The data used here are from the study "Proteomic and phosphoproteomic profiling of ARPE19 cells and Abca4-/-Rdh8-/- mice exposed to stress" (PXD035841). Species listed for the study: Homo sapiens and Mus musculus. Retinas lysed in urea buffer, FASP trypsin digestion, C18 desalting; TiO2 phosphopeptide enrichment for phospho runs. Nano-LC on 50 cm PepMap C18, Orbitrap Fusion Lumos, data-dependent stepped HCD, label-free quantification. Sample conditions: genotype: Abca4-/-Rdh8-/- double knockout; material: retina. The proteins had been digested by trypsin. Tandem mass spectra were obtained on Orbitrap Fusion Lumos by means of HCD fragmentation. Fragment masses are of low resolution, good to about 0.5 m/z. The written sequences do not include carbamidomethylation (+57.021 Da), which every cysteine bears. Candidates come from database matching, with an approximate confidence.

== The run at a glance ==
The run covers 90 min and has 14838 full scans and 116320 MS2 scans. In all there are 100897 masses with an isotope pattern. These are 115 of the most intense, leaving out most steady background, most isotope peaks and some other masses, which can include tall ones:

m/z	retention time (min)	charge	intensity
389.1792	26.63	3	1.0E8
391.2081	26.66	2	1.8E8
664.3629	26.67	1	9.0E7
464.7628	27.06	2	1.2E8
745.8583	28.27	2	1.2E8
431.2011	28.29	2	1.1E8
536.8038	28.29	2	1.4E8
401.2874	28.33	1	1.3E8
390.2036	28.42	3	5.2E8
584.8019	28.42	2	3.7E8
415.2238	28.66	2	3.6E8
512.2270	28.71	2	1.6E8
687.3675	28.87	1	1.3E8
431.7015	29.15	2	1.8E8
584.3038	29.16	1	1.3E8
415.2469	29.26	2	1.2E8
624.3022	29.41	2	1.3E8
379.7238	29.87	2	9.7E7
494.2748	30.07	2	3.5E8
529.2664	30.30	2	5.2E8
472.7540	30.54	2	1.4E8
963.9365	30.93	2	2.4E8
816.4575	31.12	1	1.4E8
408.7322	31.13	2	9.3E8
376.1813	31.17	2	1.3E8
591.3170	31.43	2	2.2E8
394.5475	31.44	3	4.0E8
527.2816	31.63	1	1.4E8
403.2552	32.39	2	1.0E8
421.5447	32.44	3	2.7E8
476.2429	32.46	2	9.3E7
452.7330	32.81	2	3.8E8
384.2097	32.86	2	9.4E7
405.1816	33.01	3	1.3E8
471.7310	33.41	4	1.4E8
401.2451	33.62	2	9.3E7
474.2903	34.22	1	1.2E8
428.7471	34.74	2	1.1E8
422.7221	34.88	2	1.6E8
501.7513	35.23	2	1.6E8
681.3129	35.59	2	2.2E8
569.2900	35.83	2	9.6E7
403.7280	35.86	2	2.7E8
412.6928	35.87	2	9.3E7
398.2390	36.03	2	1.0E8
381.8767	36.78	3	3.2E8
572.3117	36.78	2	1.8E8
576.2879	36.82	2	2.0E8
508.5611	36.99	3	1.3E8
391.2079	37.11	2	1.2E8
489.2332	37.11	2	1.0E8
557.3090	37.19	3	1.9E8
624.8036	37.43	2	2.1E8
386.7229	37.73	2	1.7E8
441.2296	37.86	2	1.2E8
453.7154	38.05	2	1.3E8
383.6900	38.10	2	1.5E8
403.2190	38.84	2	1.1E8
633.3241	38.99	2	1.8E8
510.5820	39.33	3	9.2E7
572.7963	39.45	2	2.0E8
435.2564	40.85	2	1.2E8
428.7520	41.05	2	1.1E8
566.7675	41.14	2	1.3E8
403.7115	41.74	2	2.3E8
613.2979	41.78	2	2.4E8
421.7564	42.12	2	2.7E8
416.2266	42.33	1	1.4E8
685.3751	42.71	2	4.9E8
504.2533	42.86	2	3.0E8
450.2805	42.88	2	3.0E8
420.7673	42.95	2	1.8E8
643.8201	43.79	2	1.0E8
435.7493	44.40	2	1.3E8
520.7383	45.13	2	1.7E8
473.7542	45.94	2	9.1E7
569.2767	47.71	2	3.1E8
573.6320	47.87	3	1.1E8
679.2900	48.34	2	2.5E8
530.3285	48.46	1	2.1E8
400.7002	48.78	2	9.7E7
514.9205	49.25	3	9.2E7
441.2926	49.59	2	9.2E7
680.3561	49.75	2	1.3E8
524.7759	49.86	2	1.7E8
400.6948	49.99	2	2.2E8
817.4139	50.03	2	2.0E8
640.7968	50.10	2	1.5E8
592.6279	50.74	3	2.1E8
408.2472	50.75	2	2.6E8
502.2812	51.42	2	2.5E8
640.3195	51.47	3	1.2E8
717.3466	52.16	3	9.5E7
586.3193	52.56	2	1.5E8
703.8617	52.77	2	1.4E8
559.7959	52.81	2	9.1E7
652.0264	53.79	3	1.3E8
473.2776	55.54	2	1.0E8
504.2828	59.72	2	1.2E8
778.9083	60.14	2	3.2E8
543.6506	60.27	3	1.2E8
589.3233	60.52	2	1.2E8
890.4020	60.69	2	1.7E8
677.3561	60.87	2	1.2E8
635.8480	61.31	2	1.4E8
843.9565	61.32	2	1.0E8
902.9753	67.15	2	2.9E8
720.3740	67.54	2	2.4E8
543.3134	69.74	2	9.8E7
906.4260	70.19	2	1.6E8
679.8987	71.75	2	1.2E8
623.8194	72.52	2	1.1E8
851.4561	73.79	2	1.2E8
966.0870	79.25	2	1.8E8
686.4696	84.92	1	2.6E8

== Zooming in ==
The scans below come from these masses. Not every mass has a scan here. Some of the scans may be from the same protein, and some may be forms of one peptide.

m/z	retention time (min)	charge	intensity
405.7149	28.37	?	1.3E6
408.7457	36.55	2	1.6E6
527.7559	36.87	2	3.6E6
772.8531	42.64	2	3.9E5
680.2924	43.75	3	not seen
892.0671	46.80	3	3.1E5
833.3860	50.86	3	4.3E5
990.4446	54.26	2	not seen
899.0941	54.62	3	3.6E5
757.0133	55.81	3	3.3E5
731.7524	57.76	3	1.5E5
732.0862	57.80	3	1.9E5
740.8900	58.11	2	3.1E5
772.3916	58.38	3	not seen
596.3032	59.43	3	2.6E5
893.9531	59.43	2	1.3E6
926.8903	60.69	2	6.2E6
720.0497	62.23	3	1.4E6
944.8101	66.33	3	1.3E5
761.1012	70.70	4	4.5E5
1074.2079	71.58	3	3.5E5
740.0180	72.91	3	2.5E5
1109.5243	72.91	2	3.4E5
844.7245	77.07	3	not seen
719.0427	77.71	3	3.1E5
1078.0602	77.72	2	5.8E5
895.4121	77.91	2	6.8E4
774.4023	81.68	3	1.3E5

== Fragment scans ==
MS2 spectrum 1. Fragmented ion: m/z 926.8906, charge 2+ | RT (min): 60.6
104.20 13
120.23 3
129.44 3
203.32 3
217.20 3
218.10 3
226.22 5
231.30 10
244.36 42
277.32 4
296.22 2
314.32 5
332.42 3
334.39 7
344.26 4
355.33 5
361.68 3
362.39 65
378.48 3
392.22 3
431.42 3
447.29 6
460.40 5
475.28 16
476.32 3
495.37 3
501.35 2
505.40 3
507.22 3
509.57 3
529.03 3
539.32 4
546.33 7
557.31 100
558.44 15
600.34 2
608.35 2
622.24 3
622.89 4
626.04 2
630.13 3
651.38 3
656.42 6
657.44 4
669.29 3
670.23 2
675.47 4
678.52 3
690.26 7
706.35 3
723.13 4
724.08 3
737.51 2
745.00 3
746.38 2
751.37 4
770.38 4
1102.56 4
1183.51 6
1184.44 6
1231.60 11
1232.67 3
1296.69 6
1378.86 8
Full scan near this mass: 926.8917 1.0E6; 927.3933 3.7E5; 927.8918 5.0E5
Fragment assignments:
m/z 104.20: immonium M
m/z 120.23: immonium F
m/z 203.32: a2
m/z 226.22: y2-18
m/z 231.30: b2
m/z 244.36: y2
m/z 344.26: b3-18
m/z 355.33: y3-18
m/z 362.39: b3
m/z 447.29: a4
m/z 460.40: y4
m/z 475.28: b4
m/z 476.32: b4+i
m/z 539.32: y5-18
m/z 557.31: y5
m/z 558.44: y5+i
m/z 622.24: b5
m/z 656.42: y6
m/z 751.37: b6
m/z 770.38: y7
m/z 1102.56: y10
m/z 1231.60: y11
m/z 1232.67: y11+i
m/z 1296.69: b11
m/z 1378.86: y12
Proposed sequence: DDMIFEDCGNVPSEPK
Est. probability: 99%
Alternative assignments: none in contention
From: Sodium/potassium-transporting ATPase subunit beta-1 (Atp1b1, P14094)

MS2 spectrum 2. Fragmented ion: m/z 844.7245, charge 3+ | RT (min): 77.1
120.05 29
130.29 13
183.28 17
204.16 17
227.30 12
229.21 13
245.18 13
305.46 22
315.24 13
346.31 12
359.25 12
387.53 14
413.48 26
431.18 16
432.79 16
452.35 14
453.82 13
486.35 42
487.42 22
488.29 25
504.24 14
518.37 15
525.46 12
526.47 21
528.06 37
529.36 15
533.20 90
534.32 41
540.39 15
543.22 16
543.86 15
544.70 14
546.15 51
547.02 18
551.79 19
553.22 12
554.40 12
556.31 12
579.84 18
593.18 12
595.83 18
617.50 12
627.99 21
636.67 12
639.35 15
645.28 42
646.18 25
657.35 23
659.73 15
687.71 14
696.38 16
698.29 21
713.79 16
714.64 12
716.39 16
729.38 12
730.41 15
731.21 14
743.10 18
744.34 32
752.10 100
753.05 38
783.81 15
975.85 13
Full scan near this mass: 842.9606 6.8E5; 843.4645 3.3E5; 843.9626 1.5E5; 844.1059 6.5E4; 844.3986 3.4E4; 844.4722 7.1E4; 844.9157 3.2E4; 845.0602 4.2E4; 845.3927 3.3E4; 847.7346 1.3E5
Fragment assignments:
m/z 229.21: a2
m/z 346.31: y3
m/z 579.84: b15^2
m/z 645.28: b6
m/z 657.35: y7-17
m/z 687.71: y15^2
m/z 716.39: y16^2
Proposed sequence: QQPPHGGGGGGGGGGGAAMDPASSGPSKAK
Est. probability: 60%
Alternative assignments: another sequence or form (40%)
From: Forkhead box protein F1 (FOXF1, Q12946, Homo sapiens), if the peptide is right

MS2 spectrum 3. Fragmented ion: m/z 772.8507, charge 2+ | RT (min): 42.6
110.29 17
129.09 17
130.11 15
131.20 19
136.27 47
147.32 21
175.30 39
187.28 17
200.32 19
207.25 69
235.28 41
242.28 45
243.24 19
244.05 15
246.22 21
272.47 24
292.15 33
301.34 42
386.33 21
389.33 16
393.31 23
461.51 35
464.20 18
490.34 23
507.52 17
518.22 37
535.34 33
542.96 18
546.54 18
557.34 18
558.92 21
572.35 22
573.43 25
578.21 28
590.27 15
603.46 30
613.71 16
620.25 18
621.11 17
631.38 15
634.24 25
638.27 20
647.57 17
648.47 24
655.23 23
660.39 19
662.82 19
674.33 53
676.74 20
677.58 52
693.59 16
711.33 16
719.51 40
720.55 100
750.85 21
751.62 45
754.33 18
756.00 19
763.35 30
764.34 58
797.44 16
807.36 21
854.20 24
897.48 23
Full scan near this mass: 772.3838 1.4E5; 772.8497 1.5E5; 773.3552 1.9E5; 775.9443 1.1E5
Fragment assignments:
m/z 136.27: immonium Y
m/z 175.30: y1
m/z 207.25: a2
m/z 235.28: b2
m/z 292.15: b3
m/z 393.31: a4
m/z 461.51: y3
m/z 535.34: b5
m/z 573.43: y4-17
m/z 631.38: b6-17
m/z 648.47: b6
m/z 677.58: y5
m/z 764.34: precursor-18^2
m/z 897.48: y7
Proposed sequence: AYGENIGYSEK(carb)DR
Est. probability: 90%
Alternative assignments: none in contention
From: Sodium/potassium-transporting ATPase subunit beta-1 (Atp1b1, P14094)

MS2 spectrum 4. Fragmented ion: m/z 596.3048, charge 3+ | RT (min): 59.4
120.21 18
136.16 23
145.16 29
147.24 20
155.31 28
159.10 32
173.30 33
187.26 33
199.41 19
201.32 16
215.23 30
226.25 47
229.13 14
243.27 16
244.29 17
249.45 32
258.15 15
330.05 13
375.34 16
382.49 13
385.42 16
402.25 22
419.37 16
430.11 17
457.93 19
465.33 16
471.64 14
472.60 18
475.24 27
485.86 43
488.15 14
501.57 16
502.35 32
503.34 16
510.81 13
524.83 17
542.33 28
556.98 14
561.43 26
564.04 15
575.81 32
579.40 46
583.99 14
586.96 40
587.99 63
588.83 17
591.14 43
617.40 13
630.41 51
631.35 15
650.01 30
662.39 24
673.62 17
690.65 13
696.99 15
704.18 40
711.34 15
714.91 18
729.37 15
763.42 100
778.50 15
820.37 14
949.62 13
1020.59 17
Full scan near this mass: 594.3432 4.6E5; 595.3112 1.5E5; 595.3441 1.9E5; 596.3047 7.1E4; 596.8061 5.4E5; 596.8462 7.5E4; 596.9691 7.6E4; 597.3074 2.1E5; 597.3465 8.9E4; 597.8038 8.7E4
Fragment assignments:
m/z 136.16: immonium Y
m/z 187.26: a2
m/z 215.23: b2
m/z 330.05: b3
m/z 457.93: b8^2
m/z 485.86: y8^2
m/z 502.35: y4
m/z 542.33: y9^2
m/z 579.40: b10^2
m/z 630.41: y5
m/z 631.35: y5+i
m/z 704.18: b6
m/z 729.37: y12^2
Proposed sequence: ITDPNYLPNEQDVLR
Est. probability: 90%
Alternative assignments: none in contention
From: Guanine nucleotide-binding protein G(t) subunit alpha-2 (Gnat2, P50149)

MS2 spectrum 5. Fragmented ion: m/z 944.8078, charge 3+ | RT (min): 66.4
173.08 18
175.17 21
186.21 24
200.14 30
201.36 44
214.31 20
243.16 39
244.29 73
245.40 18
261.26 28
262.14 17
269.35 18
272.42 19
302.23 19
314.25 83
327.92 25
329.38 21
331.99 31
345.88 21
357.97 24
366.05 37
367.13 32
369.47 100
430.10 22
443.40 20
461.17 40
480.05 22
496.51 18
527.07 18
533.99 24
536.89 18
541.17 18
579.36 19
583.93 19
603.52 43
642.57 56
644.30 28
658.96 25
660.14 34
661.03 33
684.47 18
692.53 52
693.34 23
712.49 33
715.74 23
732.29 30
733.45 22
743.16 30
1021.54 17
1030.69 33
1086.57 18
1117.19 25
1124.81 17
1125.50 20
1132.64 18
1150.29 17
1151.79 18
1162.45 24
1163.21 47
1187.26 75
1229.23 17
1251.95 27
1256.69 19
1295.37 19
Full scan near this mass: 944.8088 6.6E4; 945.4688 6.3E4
Fragment assignments:
m/z 173.08: a2
m/z 175.17: y1
m/z 272.42: y2
m/z 302.23: y5^2
m/z 331.99: b3
m/z 369.47: y3
m/z 461.17: b4
m/z 480.05: y8^2
m/z 603.52: y5
m/z 660.14: b6
m/z 692.53: y12^2
m/z 732.29: y6
m/z 743.16: y13^2
m/z 1086.57: y19^2
m/z 1162.45: b10
Proposed sequence: EAMEAQIQNFGQTPSQLLIEPHPPR picked at isotope +1
Est. probability: 65%
Alternative assignments: EAMEAQIQNFGQTPSQ(deam)LLIEPHPPR (5%); EAMEAQIQNFGQ(deam)TPSQLLIEPHPPR (5%); another sequence or form (25%)
From: Neurobeachin (Nbea, Q9EPN1), if the peptide is right

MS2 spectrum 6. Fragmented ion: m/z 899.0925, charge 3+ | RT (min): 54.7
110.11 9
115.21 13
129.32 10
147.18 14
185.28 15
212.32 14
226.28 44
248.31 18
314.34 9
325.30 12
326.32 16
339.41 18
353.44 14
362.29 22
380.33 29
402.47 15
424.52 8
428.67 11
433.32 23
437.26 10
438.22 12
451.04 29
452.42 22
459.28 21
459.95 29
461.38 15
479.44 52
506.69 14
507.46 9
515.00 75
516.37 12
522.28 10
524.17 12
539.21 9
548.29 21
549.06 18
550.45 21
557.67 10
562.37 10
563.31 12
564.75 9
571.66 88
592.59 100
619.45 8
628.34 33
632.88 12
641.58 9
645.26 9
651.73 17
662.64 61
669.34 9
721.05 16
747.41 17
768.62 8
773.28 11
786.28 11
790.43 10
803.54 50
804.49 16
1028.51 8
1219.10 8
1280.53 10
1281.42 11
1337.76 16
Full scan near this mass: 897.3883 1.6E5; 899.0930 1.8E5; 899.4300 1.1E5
Fragment assignments:
m/z 110.11: immonium H
m/z 147.18: y1
m/z 248.31: y2
m/z 362.29: y3
m/z 380.33: b3
m/z 402.47: b7^2
m/z 433.32: y4
m/z 451.04: b8^2
m/z 461.38: b4-18
m/z 479.44: b4
m/z 515.00: b9^2
m/z 548.29: y5
m/z 571.66: b10^2
m/z 592.59: b5
m/z 628.34: b11^2
m/z 662.64: y6
m/z 721.05: y12^2
m/z 768.62: y13-18^2
m/z 790.43: y7
m/z 803.54: b7
m/z 804.49: b7+i
m/z 1280.53: y11
Proposed sequence: LEHVLPNPQLLCCDNTQNDANTK picked at isotope +1
Est. probability: 80%
Alternative assignments: LEHVLPNPQLLCCDN(deam)TQNDANTK (5%); another sequence or form (15%)
From: SH3-containing GRB2-like protein 3-interacting protein 1 (Sgip1, Q8VD37)

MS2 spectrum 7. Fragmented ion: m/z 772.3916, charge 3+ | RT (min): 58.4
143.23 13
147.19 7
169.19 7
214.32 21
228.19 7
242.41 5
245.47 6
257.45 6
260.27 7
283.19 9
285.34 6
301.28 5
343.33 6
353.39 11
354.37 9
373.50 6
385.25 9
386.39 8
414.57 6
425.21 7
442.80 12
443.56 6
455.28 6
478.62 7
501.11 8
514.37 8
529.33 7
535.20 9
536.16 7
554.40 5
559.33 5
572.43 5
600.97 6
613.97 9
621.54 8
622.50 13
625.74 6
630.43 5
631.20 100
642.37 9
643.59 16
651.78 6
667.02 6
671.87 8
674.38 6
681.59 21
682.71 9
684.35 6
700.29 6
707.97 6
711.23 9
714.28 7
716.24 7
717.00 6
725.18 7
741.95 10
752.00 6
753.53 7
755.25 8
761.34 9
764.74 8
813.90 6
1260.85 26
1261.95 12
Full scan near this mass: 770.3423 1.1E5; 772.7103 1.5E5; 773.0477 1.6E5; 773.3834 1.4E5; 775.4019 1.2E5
Fragment assignments:
m/z 343.33: y6^2
m/z 514.37: b4
m/z 572.43: y10^2
m/z 741.95: b12-18^2
Proposed sequence: QKEQLQQCQAEEEAGLLRR picked at isotope +1
Est. probability: 65%
Alternative assignments: another sequence or form (35%)
From: Serine/threonine-protein kinase TAO2 (Taok2, Q6ZQ29), if the peptide is right

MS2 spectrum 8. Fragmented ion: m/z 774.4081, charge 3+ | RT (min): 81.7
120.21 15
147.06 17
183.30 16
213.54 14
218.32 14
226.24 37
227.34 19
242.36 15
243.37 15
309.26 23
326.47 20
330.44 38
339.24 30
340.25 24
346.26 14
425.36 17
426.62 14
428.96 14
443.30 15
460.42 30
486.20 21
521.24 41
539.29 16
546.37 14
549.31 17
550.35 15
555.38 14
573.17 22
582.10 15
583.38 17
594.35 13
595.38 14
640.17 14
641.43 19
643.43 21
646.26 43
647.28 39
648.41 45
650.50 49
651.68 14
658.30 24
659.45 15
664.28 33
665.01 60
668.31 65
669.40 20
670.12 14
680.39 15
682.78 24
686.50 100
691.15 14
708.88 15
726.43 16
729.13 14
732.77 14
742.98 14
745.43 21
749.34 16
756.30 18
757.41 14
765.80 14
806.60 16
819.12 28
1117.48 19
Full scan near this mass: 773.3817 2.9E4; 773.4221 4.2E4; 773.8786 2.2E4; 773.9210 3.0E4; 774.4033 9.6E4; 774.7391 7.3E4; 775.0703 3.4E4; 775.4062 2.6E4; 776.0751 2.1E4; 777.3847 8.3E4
Fragment assignments:
m/z 147.06: y1
m/z 218.32: y2
m/z 346.26: y3
m/z 443.30: y4-17
m/z 460.42: y4
m/z 546.37: b10^2
m/z 555.38: b5-18
m/z 573.17: b5
m/z 646.26: y5
m/z 664.28: y11^2
m/z 668.31: b6-18
m/z 686.50: b6
m/z 745.43: y6
m/z 1117.48: y9
Proposed sequence: FSLPQLPPNPLEQDVWNQAK
Est. probability: 90%
Alternative assignments: none in contention
From: BBSome complex member BBS1 (Bbs1, Q3V3N7)

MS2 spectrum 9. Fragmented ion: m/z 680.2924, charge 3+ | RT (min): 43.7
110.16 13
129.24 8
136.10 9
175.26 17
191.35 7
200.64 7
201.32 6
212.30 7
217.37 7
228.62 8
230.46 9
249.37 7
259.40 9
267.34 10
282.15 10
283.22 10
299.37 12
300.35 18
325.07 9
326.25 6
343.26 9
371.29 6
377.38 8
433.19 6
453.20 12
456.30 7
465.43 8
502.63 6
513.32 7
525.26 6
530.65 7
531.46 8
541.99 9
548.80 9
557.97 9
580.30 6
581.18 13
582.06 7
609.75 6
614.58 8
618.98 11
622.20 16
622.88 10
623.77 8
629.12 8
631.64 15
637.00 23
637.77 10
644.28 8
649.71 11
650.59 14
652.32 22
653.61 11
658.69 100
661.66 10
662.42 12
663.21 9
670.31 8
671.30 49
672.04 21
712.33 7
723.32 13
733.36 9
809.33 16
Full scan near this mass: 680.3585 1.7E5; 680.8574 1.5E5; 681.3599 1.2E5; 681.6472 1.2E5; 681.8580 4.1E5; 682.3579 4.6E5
Fragment assignments:
m/z 136.10: immonium Y
m/z 453.20: y3
m/z 456.30: b12-18^2
m/z 465.43: b12^2
m/z 581.18: y4
m/z 644.28: a9
m/z 649.71: b15-18^2
m/z 652.32: y5
m/z 658.69: b15^2
m/z 723.32: y6
Proposed sequence: EEAGGGGGGGISEEEAAQYDR
Est. probability: 90%
Alternative assignments: none in contention
From: SUMO-activating enzyme subunit 1 (Sae1, Q9R1T2)

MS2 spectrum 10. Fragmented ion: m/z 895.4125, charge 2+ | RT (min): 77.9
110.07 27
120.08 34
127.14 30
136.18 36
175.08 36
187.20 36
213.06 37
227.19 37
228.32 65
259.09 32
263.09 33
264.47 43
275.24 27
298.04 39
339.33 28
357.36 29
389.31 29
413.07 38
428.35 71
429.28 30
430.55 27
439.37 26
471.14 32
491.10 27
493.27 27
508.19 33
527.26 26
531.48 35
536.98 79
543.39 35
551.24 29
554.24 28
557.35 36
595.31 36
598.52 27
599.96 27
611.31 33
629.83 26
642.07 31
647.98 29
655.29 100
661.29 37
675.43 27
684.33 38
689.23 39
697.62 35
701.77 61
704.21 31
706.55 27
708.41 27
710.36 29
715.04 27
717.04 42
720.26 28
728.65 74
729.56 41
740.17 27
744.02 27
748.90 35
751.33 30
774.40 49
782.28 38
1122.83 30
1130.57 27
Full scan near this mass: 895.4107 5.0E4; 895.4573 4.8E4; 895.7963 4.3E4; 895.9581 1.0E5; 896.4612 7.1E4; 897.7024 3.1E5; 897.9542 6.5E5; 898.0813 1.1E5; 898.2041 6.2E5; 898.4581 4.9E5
Fragment assignments:
m/z 110.07: immonium H
m/z 120.08: immonium F
m/z 136.18: immonium Y
m/z 213.06: y2
m/z 275.24: b2-17
m/z 428.35: y4
m/z 439.37: b3
m/z 527.26: y5
m/z 554.24: b4
m/z 598.52: y6
m/z 655.29: y7
m/z 684.33: b5-17
Proposed sequence: QYFDFLSAYGAVSQGH
Est. probability: 99%
Alternative assignments: none in contention
From: Ornithine aminotransferase, mitochondrial (Oat, P29758)

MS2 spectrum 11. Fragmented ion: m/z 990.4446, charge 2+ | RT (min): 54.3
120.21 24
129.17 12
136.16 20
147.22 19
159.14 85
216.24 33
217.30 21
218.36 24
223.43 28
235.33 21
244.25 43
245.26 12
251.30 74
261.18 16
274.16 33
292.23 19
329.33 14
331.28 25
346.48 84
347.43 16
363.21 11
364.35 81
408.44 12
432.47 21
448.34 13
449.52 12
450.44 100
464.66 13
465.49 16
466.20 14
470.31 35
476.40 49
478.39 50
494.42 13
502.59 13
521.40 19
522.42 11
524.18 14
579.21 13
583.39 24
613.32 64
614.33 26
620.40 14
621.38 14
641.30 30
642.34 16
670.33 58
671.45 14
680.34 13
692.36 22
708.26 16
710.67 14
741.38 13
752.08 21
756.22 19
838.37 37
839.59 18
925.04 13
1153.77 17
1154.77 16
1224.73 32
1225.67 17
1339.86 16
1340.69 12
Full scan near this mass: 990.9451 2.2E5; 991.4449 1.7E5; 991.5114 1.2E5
Fragment assignments:
m/z 129.17: y1-18
m/z 136.16: immonium Y
m/z 147.22: y1
m/z 159.14: immonium W
m/z 218.36: y2
m/z 235.33: b2
m/z 274.16: b3-18
m/z 292.23: b3
m/z 329.33: y3-18
m/z 450.44: a4
m/z 476.40: y4
m/z 478.39: b4
m/z 613.32: y5
m/z 614.33: y5+i
m/z 641.30: b5
m/z 642.34: b5+i
m/z 670.33: y6
m/z 671.45: y6+i
m/z 741.38: y7
m/z 752.08: y14^2
m/z 756.22: b6
m/z 838.37: y8
m/z 1153.77: y11
m/z 1224.73: y12
m/z 1225.67: y12+i
m/z 1339.86: y13
m/z 1340.69: y13+i
Proposed sequence: FSGWYDADLSPAGHEEAK
Est. probability: 99%
Alternative assignments: none in contention
From: Phosphoglycerate mutase 1 (Pgam1, Q9DBJ1)

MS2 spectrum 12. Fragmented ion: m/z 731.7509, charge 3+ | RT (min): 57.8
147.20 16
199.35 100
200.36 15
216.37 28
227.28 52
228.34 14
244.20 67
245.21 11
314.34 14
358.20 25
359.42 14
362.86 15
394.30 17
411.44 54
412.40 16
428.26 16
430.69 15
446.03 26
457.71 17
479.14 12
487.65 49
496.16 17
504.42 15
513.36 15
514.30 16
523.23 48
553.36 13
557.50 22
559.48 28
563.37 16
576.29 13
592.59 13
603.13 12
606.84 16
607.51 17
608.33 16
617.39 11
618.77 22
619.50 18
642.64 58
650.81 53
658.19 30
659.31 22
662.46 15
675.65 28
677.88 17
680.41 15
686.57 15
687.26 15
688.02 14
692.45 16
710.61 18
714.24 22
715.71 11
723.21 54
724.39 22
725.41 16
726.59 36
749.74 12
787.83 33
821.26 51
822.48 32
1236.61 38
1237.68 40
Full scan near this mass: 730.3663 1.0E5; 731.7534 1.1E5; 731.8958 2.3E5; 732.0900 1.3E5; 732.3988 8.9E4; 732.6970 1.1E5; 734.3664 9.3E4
Fragment assignments:
m/z 147.20: y1
m/z 314.34: y6^2 or y3-17
m/z 362.86: y7^2
m/z 411.44: y8^2
m/z 428.26: y4
m/z 430.69: b9^2
m/z 487.65: b10^2
m/z 496.16: b5
m/z 523.23: b11^2
m/z 553.36: b6
m/z 563.37: b12-18^2
m/z 606.84: b13-18^2
m/z 642.64: b14-18^2
m/z 677.88: b15-18^2
m/z 687.26: b15^2
m/z 726.59: b16-18^2
m/z 821.26: y17^2 or y8
Proposed sequence: SLHSAGPPLLAVSAAPPAQPLAK
Est. probability: 99%
Alternative assignments: none in contention
From: Bromodomain-containing protein 2 (Brd2, Q7JJ13)

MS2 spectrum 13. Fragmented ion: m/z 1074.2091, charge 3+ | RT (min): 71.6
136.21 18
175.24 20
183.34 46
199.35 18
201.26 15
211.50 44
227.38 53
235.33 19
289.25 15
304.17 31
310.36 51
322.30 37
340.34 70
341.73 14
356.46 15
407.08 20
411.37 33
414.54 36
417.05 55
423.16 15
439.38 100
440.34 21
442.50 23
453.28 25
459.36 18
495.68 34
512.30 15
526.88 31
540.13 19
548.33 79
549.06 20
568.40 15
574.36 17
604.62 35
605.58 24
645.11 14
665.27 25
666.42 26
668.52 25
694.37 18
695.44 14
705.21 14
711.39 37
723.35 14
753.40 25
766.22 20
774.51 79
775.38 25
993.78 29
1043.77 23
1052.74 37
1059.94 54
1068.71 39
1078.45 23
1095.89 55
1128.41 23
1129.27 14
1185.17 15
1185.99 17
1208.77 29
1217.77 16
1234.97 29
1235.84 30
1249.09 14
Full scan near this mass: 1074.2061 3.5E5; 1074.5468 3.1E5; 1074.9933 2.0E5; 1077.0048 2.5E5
Fragment assignments: none made
Proposed sequence: no confident match

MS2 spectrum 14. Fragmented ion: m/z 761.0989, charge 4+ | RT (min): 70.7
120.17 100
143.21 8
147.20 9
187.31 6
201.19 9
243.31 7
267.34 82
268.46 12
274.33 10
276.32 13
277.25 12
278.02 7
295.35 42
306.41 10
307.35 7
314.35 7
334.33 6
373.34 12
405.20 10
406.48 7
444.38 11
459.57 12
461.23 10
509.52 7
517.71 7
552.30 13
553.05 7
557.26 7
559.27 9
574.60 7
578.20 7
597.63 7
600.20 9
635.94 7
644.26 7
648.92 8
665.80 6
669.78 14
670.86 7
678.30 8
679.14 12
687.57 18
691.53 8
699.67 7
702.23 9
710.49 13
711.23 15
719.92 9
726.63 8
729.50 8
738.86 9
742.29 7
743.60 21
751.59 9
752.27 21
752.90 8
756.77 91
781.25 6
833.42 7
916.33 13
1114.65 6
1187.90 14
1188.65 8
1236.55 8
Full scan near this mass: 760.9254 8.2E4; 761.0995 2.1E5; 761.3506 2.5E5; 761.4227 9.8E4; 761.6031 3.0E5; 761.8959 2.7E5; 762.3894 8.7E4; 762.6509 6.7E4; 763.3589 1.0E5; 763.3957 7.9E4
Fragment assignments:
m/z 120.17: immonium F
m/z 147.20: y1
m/z 267.34: a2
m/z 276.32: y2
m/z 295.35: b2
m/z 405.20: y3
m/z 459.57: y7^2
m/z 552.30: y9^2
m/z 669.78: y17^3
m/z 756.77: precursor-18^4
m/z 916.33: y24^3
m/z 1187.90: y20^2
Proposed sequence: FFTGDVFGYHGYTFANLGEHEFVEEK picked at isotope +1
Est. probability: 35%
Alternative assignments: FFTGDVFGYHGYTFAN(deam)LGEHEFVEEK (30%); another sequence or form (35%)
From: SUMO-activating enzyme subunit 1 (Sae1, Q9R1T2), if the peptide is right

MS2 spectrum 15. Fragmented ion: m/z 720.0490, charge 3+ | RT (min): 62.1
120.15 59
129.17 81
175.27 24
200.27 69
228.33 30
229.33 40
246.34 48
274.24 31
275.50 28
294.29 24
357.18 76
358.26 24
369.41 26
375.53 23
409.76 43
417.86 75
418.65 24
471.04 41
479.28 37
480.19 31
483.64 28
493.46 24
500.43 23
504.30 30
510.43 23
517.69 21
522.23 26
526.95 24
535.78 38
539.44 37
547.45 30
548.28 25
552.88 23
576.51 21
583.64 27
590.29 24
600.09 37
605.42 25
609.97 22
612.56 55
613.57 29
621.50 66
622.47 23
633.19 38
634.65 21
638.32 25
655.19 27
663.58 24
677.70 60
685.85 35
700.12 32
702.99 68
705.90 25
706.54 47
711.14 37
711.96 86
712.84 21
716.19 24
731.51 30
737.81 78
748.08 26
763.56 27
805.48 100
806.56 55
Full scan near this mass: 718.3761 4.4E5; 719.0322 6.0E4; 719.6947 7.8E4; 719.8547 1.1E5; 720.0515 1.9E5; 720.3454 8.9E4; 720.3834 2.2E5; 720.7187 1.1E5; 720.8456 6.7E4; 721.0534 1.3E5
Fragment assignments:
m/z 120.15: immonium F
m/z 175.27: y1
m/z 200.27: a2
m/z 228.33: b2
m/z 274.24: y2
m/z 369.41: b6^2
m/z 417.86: b7^2
m/z 483.64: b8^2
m/z 504.30: y4
m/z 547.45: b9^2
m/z 633.19: y5
m/z 677.70: b11^2
m/z 705.90: b12^2
m/z 763.56: b13^2
m/z 805.48: y7
m/z 806.56: y7+i
Proposed sequence: NLKPIK(carb)PMQFLGDEETVR
Est. probability: 75%
Alternative assignments: NLK(carb)PIKPMQFLGDEETVR (10%); another sequence or form (15%)
From: Phosphoglycerate mutase 1 (Pgam1, Q9DBJ1)

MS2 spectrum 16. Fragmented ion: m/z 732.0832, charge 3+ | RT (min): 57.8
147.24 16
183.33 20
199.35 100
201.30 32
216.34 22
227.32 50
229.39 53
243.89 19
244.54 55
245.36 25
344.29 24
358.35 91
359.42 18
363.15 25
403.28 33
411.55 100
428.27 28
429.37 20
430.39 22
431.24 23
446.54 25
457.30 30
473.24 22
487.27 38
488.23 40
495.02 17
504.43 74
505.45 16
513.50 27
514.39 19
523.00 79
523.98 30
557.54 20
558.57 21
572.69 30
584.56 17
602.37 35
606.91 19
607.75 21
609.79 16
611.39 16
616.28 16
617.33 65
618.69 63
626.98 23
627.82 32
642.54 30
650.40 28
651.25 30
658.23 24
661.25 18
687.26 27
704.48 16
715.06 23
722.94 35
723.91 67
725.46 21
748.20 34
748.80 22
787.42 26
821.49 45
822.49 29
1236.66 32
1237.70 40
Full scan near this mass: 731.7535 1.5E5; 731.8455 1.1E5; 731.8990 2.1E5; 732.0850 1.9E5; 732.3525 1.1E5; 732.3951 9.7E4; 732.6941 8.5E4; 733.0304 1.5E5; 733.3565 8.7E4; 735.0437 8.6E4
Relative to scan 12, the neutral mass is about 1.00 Da heavier. Recurring here: that scan's b10^2, b11^2, b15^2, y1, y4 and y7^2.
Fragment assignments:
m/z 147.24: y1
m/z 201.30: b2
m/z 363.15: y7^2
m/z 428.27: y4
m/z 487.27: b10^2
m/z 523.00: b11^2
m/z 557.54: y5
m/z 572.69: b12^2
m/z 606.91: b13-18^2
m/z 611.39: y13^2 or y6-17
m/z 616.28: b13^2
m/z 642.54: b14-18^2
m/z 650.40: b7
m/z 651.25: b14^2
m/z 687.26: b15^2
m/z 725.46: y7
m/z 821.49: y17^2
Proposed sequence: SLHSAGPPLLAVSAAPPAQ(deam)PLAK
Est. probability: 60%
Alternative assignments: SLHSAGPPLLAVSAAPPAQPLAK picked at isotope +1 (30%)
From: Bromodomain-containing protein 2 (Brd2, Q7JJ13)

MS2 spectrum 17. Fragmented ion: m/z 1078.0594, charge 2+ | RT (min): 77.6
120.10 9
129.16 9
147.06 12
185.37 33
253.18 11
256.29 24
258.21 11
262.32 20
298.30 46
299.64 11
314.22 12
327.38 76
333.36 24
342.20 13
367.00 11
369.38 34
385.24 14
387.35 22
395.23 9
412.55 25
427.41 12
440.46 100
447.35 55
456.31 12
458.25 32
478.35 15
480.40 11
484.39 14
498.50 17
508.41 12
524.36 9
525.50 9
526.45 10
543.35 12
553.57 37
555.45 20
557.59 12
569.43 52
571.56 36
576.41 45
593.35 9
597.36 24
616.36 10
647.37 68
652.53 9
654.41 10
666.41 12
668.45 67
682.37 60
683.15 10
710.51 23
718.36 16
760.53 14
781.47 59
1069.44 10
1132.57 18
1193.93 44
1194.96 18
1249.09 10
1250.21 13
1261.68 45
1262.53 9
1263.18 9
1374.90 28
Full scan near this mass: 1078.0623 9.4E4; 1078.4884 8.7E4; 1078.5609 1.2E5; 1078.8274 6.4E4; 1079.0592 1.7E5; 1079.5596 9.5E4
Fragment assignments:
m/z 129.16: y1-18
m/z 185.37: b2
m/z 262.32: y2
m/z 298.30: b3
m/z 333.36: y3
m/z 369.38: b4
m/z 440.46: b5
m/z 447.35: y4
m/z 525.50: a6
m/z 553.57: b6
m/z 576.41: y5
m/z 647.37: y6
m/z 682.37: b7
m/z 760.53: y7
m/z 781.47: b8
m/z 1069.44: precursor-18^2
m/z 1132.57: y10
m/z 1261.68: y11
m/z 1262.53: y11+i
m/z 1374.90: y12
Proposed sequence: IAIAALEVLEEENLAENADK
Est. probability: 99%
Alternative assignments: none in contention
From: Ornithine aminotransferase, mitochondrial (Oat, P29758)

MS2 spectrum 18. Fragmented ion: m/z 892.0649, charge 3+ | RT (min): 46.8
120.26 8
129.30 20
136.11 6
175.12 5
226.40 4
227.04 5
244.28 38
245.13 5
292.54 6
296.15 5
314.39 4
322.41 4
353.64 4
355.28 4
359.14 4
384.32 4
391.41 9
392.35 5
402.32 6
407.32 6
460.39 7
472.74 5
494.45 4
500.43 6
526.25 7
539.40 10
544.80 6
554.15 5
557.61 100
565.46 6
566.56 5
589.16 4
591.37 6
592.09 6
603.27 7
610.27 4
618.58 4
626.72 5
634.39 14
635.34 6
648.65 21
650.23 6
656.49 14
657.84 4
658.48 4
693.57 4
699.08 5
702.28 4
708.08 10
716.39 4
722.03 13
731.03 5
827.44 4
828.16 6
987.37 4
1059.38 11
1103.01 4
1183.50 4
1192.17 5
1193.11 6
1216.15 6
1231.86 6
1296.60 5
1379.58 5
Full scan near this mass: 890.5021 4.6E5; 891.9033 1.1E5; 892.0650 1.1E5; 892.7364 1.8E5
Fragment assignments:
m/z 120.26: immonium F
m/z 129.30: y1-18
m/z 244.28: y2
m/z 355.28: y3-18
m/z 407.32: b3
m/z 460.39: y4
m/z 539.40: y5-18
m/z 557.61: y5
m/z 565.46: b5
m/z 648.65: b11^2
m/z 656.49: y6
m/z 1059.38: b18^2
m/z 1192.17: y21^2
m/z 1216.15: b21^2
m/z 1296.60: b11
Proposed sequence: YKDSAQ(deam)KDDMIFEDCGNVPSEPK
Est. probability: 40%
Alternative assignments: YKDSAQKDDMIFEDCGNVPSEPK picked at isotope +1 (25%); YKDSAQKDDMIFEDCGN(deam)VPSEPK (5%); another sequence or form (30%)
From: Sodium/potassium-transporting ATPase subunit beta-1 (Atp1b1, P14094), if the peptide is right

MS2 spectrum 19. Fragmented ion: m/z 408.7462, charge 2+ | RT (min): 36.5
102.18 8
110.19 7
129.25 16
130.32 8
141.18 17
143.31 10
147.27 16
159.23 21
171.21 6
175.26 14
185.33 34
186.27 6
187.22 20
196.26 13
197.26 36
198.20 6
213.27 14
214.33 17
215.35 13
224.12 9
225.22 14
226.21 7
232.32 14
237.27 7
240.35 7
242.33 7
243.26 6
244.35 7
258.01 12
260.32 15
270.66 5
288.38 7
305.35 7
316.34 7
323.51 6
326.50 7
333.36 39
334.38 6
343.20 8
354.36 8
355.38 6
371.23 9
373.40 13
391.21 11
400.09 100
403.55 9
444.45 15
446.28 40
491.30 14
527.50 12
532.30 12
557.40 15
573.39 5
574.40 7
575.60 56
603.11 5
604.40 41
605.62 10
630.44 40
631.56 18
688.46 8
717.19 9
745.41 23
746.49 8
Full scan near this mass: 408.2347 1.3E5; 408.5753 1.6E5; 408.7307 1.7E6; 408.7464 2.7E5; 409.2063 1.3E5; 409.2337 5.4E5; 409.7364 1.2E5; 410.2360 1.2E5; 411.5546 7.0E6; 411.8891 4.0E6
Fragment assignments:
m/z 129.25: y1-18
m/z 147.27: y1
m/z 242.33: y2-18
m/z 244.35: b2
m/z 260.32: y2
m/z 373.40: y3
m/z 400.09: precursor-18^2
m/z 444.45: y4
m/z 557.40: b5
m/z 573.39: y5
m/z 688.46: y6
Proposed sequence: KDEAILK
Est. probability: 70%
Alternative assignments: VSEQLLK (25%)
From: Ribosomal protein S6 kinase alpha-1 (Rps6ka1, P18653), if the peptide is right

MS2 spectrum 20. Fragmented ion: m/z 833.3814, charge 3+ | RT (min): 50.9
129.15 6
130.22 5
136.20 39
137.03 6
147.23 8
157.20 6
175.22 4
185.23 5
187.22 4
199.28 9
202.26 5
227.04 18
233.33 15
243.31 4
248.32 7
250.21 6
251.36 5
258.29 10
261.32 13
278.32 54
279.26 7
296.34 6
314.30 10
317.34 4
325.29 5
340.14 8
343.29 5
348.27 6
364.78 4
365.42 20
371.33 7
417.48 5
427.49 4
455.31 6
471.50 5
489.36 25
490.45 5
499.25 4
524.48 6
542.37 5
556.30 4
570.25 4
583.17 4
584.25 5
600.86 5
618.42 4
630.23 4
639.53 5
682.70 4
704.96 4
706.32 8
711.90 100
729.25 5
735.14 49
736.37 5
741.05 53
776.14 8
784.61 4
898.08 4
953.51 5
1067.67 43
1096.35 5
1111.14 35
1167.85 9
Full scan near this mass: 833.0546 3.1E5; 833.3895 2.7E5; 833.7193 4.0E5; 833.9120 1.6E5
Fragment assignments: none made
Proposed sequence: none found

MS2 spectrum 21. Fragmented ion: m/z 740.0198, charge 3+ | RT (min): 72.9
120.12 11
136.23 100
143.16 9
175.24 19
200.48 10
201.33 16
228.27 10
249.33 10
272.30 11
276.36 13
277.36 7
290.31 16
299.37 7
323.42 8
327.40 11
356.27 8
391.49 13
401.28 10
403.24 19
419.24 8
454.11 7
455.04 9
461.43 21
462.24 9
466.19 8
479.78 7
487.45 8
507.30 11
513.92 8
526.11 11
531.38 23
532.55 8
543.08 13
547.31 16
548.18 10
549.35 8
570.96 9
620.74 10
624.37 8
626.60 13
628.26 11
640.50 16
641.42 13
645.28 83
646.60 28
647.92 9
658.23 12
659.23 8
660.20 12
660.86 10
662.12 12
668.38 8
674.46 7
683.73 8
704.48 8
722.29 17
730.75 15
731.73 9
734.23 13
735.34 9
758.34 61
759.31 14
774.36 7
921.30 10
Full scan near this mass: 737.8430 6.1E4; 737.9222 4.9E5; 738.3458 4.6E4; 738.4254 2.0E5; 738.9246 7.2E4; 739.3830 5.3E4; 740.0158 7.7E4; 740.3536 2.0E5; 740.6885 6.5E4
Fragment assignments:
m/z 120.12: immonium F
m/z 136.23: immonium Y
m/z 143.16: b2
m/z 175.24: y1
m/z 272.30: b3 or y2-18
m/z 290.31: y2
m/z 323.42: y5^2
m/z 401.28: b4-18
m/z 403.24: y3
m/z 419.24: b4
m/z 461.43: y7^2
m/z 479.78: b9-18^2
m/z 531.38: y4
m/z 532.55: y4+i
m/z 547.31: b5
m/z 640.50: b12-18^2
m/z 645.28: y5
m/z 660.20: b6
m/z 734.23: precursor-18^3
m/z 758.34: y6
m/z 759.31: y6+i
m/z 774.36: b7
Proposed sequence: AAEFQLNDSASYYLNQLDR
Est. probability: 99%
Alternative assignments: none in contention
From: Guanine nucleotide-binding protein G(t) subunit alpha-2 (Gnat2, P50149)

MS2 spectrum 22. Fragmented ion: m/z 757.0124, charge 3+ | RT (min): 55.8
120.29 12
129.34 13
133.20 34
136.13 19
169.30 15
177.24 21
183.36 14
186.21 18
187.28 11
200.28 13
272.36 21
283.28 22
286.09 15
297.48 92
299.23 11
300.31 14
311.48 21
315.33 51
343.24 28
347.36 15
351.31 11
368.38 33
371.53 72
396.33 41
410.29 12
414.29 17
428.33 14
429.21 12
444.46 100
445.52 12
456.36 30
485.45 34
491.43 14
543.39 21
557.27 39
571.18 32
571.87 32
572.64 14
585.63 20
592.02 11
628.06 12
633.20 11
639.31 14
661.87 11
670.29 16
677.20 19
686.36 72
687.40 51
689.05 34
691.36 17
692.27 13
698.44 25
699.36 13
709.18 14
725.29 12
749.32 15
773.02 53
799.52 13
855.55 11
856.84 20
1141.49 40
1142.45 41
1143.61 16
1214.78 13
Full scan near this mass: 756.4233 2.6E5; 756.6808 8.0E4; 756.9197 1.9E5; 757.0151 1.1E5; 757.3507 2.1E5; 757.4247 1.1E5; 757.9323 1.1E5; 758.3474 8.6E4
Fragment assignments:
m/z 120.29: immonium F
m/z 136.13: immonium Y
m/z 315.33: b3
m/z 347.36: y3
m/z 414.29: b4
m/z 691.36: y11^2
m/z 749.32: y6-17
m/z 773.02: y12^2
Proposed sequence: EGQVFYYAEDYHQQYLSK picked at isotope +1
Est. probability: 65%
Alternative assignments: EGQVFYYAEDYHQQ(deam)YLSK (5%); another sequence or form (30%)
From: Mitochondrial peptide methionine sulfoxide reductase (Msra, Q9D6Y7), if the peptide is right

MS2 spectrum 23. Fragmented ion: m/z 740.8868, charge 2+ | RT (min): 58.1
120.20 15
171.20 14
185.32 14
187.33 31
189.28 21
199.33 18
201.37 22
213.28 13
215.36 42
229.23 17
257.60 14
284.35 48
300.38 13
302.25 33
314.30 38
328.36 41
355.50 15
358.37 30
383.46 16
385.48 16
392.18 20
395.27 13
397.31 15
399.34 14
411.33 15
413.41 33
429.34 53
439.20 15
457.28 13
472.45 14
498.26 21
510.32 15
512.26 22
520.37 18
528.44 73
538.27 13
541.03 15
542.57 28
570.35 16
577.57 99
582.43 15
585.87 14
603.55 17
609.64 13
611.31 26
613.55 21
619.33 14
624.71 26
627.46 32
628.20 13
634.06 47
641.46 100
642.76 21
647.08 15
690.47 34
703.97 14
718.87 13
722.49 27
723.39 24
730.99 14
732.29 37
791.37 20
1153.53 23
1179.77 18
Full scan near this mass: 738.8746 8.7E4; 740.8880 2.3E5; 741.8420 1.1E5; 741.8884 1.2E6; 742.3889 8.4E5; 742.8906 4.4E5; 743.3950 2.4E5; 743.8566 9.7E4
Fragment assignments:
m/z 171.20: b2-18
m/z 189.28: b2
m/z 284.35: b3-18
m/z 302.25: b3
m/z 392.18: y4
m/z 520.37: y5
m/z 603.55: b6
m/z 619.33: y6
m/z 647.08: y13^2
m/z 690.47: y7
m/z 732.29: precursor-18^2
m/z 791.37: b8 or y8
m/z 1179.77: y12
Proposed sequence: GMLSTISTAVQSTGK
Est. probability: 99%
Alternative assignments: none in contention
From: Protein FAM114A2 (Fam114a2, Q8VE88)

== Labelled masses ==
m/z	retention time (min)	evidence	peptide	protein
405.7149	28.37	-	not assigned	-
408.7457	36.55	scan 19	KDEAILK (uncertain)	Rps6ka1, if the peptide is right
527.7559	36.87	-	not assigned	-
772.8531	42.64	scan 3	AYGENIGYSEK(carb)DR	Atp1b1
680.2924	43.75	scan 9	EEAGGGGGGGISEEEAAQYDR	Sae1
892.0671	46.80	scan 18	YKDSAQ(deam)KDDMIFEDCGNVPSEPK (only a guess)	Atp1b1, if the peptide is right
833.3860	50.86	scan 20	not assigned	-
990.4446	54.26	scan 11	FSGWYDADLSPAGHEEAK	Pgam1
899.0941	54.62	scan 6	LEHVLPNPQLLCCDNTQNDANTK picked at isotope +1 (uncertain)	Sgip1
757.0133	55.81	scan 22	EGQVFYYAEDYHQQYLSK picked at isotope +1 (uncertain)	Msra, if the peptide is right
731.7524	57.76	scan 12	SLHSAGPPLLAVSAAPPAQPLAK	Brd2
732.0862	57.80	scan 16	SLHSAGPPLLAVSAAPPAQ(deam)PLAK (uncertain)	Brd2
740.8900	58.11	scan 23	GMLSTISTAVQSTGK	Fam114a2
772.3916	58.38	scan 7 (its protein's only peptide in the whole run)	QKEQLQQCQAEEEAGLLRR picked at isotope +1 (uncertain)	Taok2, if the peptide is right (rests on one peptide)
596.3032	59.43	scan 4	ITDPNYLPNEQDVLR	Gnat2
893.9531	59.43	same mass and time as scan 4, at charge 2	ITDPNYLPNEQDVLR	Gnat2
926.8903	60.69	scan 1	DDMIFEDCGNVPSEPK	Atp1b1
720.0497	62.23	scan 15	NLKPIK(carb)PMQFLGDEETVR (site uncertain)	Pgam1
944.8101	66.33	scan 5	EAMEAQIQNFGQTPSQLLIEPHPPR picked at isotope +1 (uncertain)	Nbea, if the peptide is right
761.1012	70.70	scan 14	FFTGDVFGYHGYTFANLGEHEFVEEK picked at isotope +1 (only a guess)	Sae1, if the peptide is right
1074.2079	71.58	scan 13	not assigned	-
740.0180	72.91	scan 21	AAEFQLNDSASYYLNQLDR	Gnat2
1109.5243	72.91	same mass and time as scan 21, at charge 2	AAEFQLNDSASYYLNQLDR	Gnat2
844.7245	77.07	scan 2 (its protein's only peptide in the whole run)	QQPPHGGGGGGGGGGGAAMDPASSGPSKAK (uncertain)	FOXF1, if the peptide is right (rests on one peptide)
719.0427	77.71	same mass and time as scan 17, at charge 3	IAIAALEVLEEENLAENADK	Oat
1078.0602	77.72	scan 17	IAIAALEVLEEENLAENADK	Oat
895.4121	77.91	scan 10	QYFDFLSAYGAVSQGH	Oat
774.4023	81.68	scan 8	FSLPQLPPNPLEQDVWNQAK	Bbs1

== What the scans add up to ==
- Scans 1 and 3: 2 peptides of Sodium/potassium-transporting ATPase subunit beta-1 (Atp1b1, P14094). These scans cover residues 119-134 and 279-291 of its 304 residues. Scan 18 may belong here too.
- Scans 4 and 21: 2 peptides of Guanine nucleotide-binding protein G(t) subunit alpha-2 (Gnat2, P50149). These scans cover residues 143-176 of its 354 residues.
- Scans 10 and 17: 2 peptides of Ornithine aminotransferase, mitochondrial (Oat, P29758). These scans cover residues 77-92 and 332-351 of its 439 residues.
- Scans 11 and 15: 2 peptides of Phosphoglycerate mutase 1 (Pgam1, Q9DBJ1). These scans cover residues 22-39 and 223-240 of its 254 residues.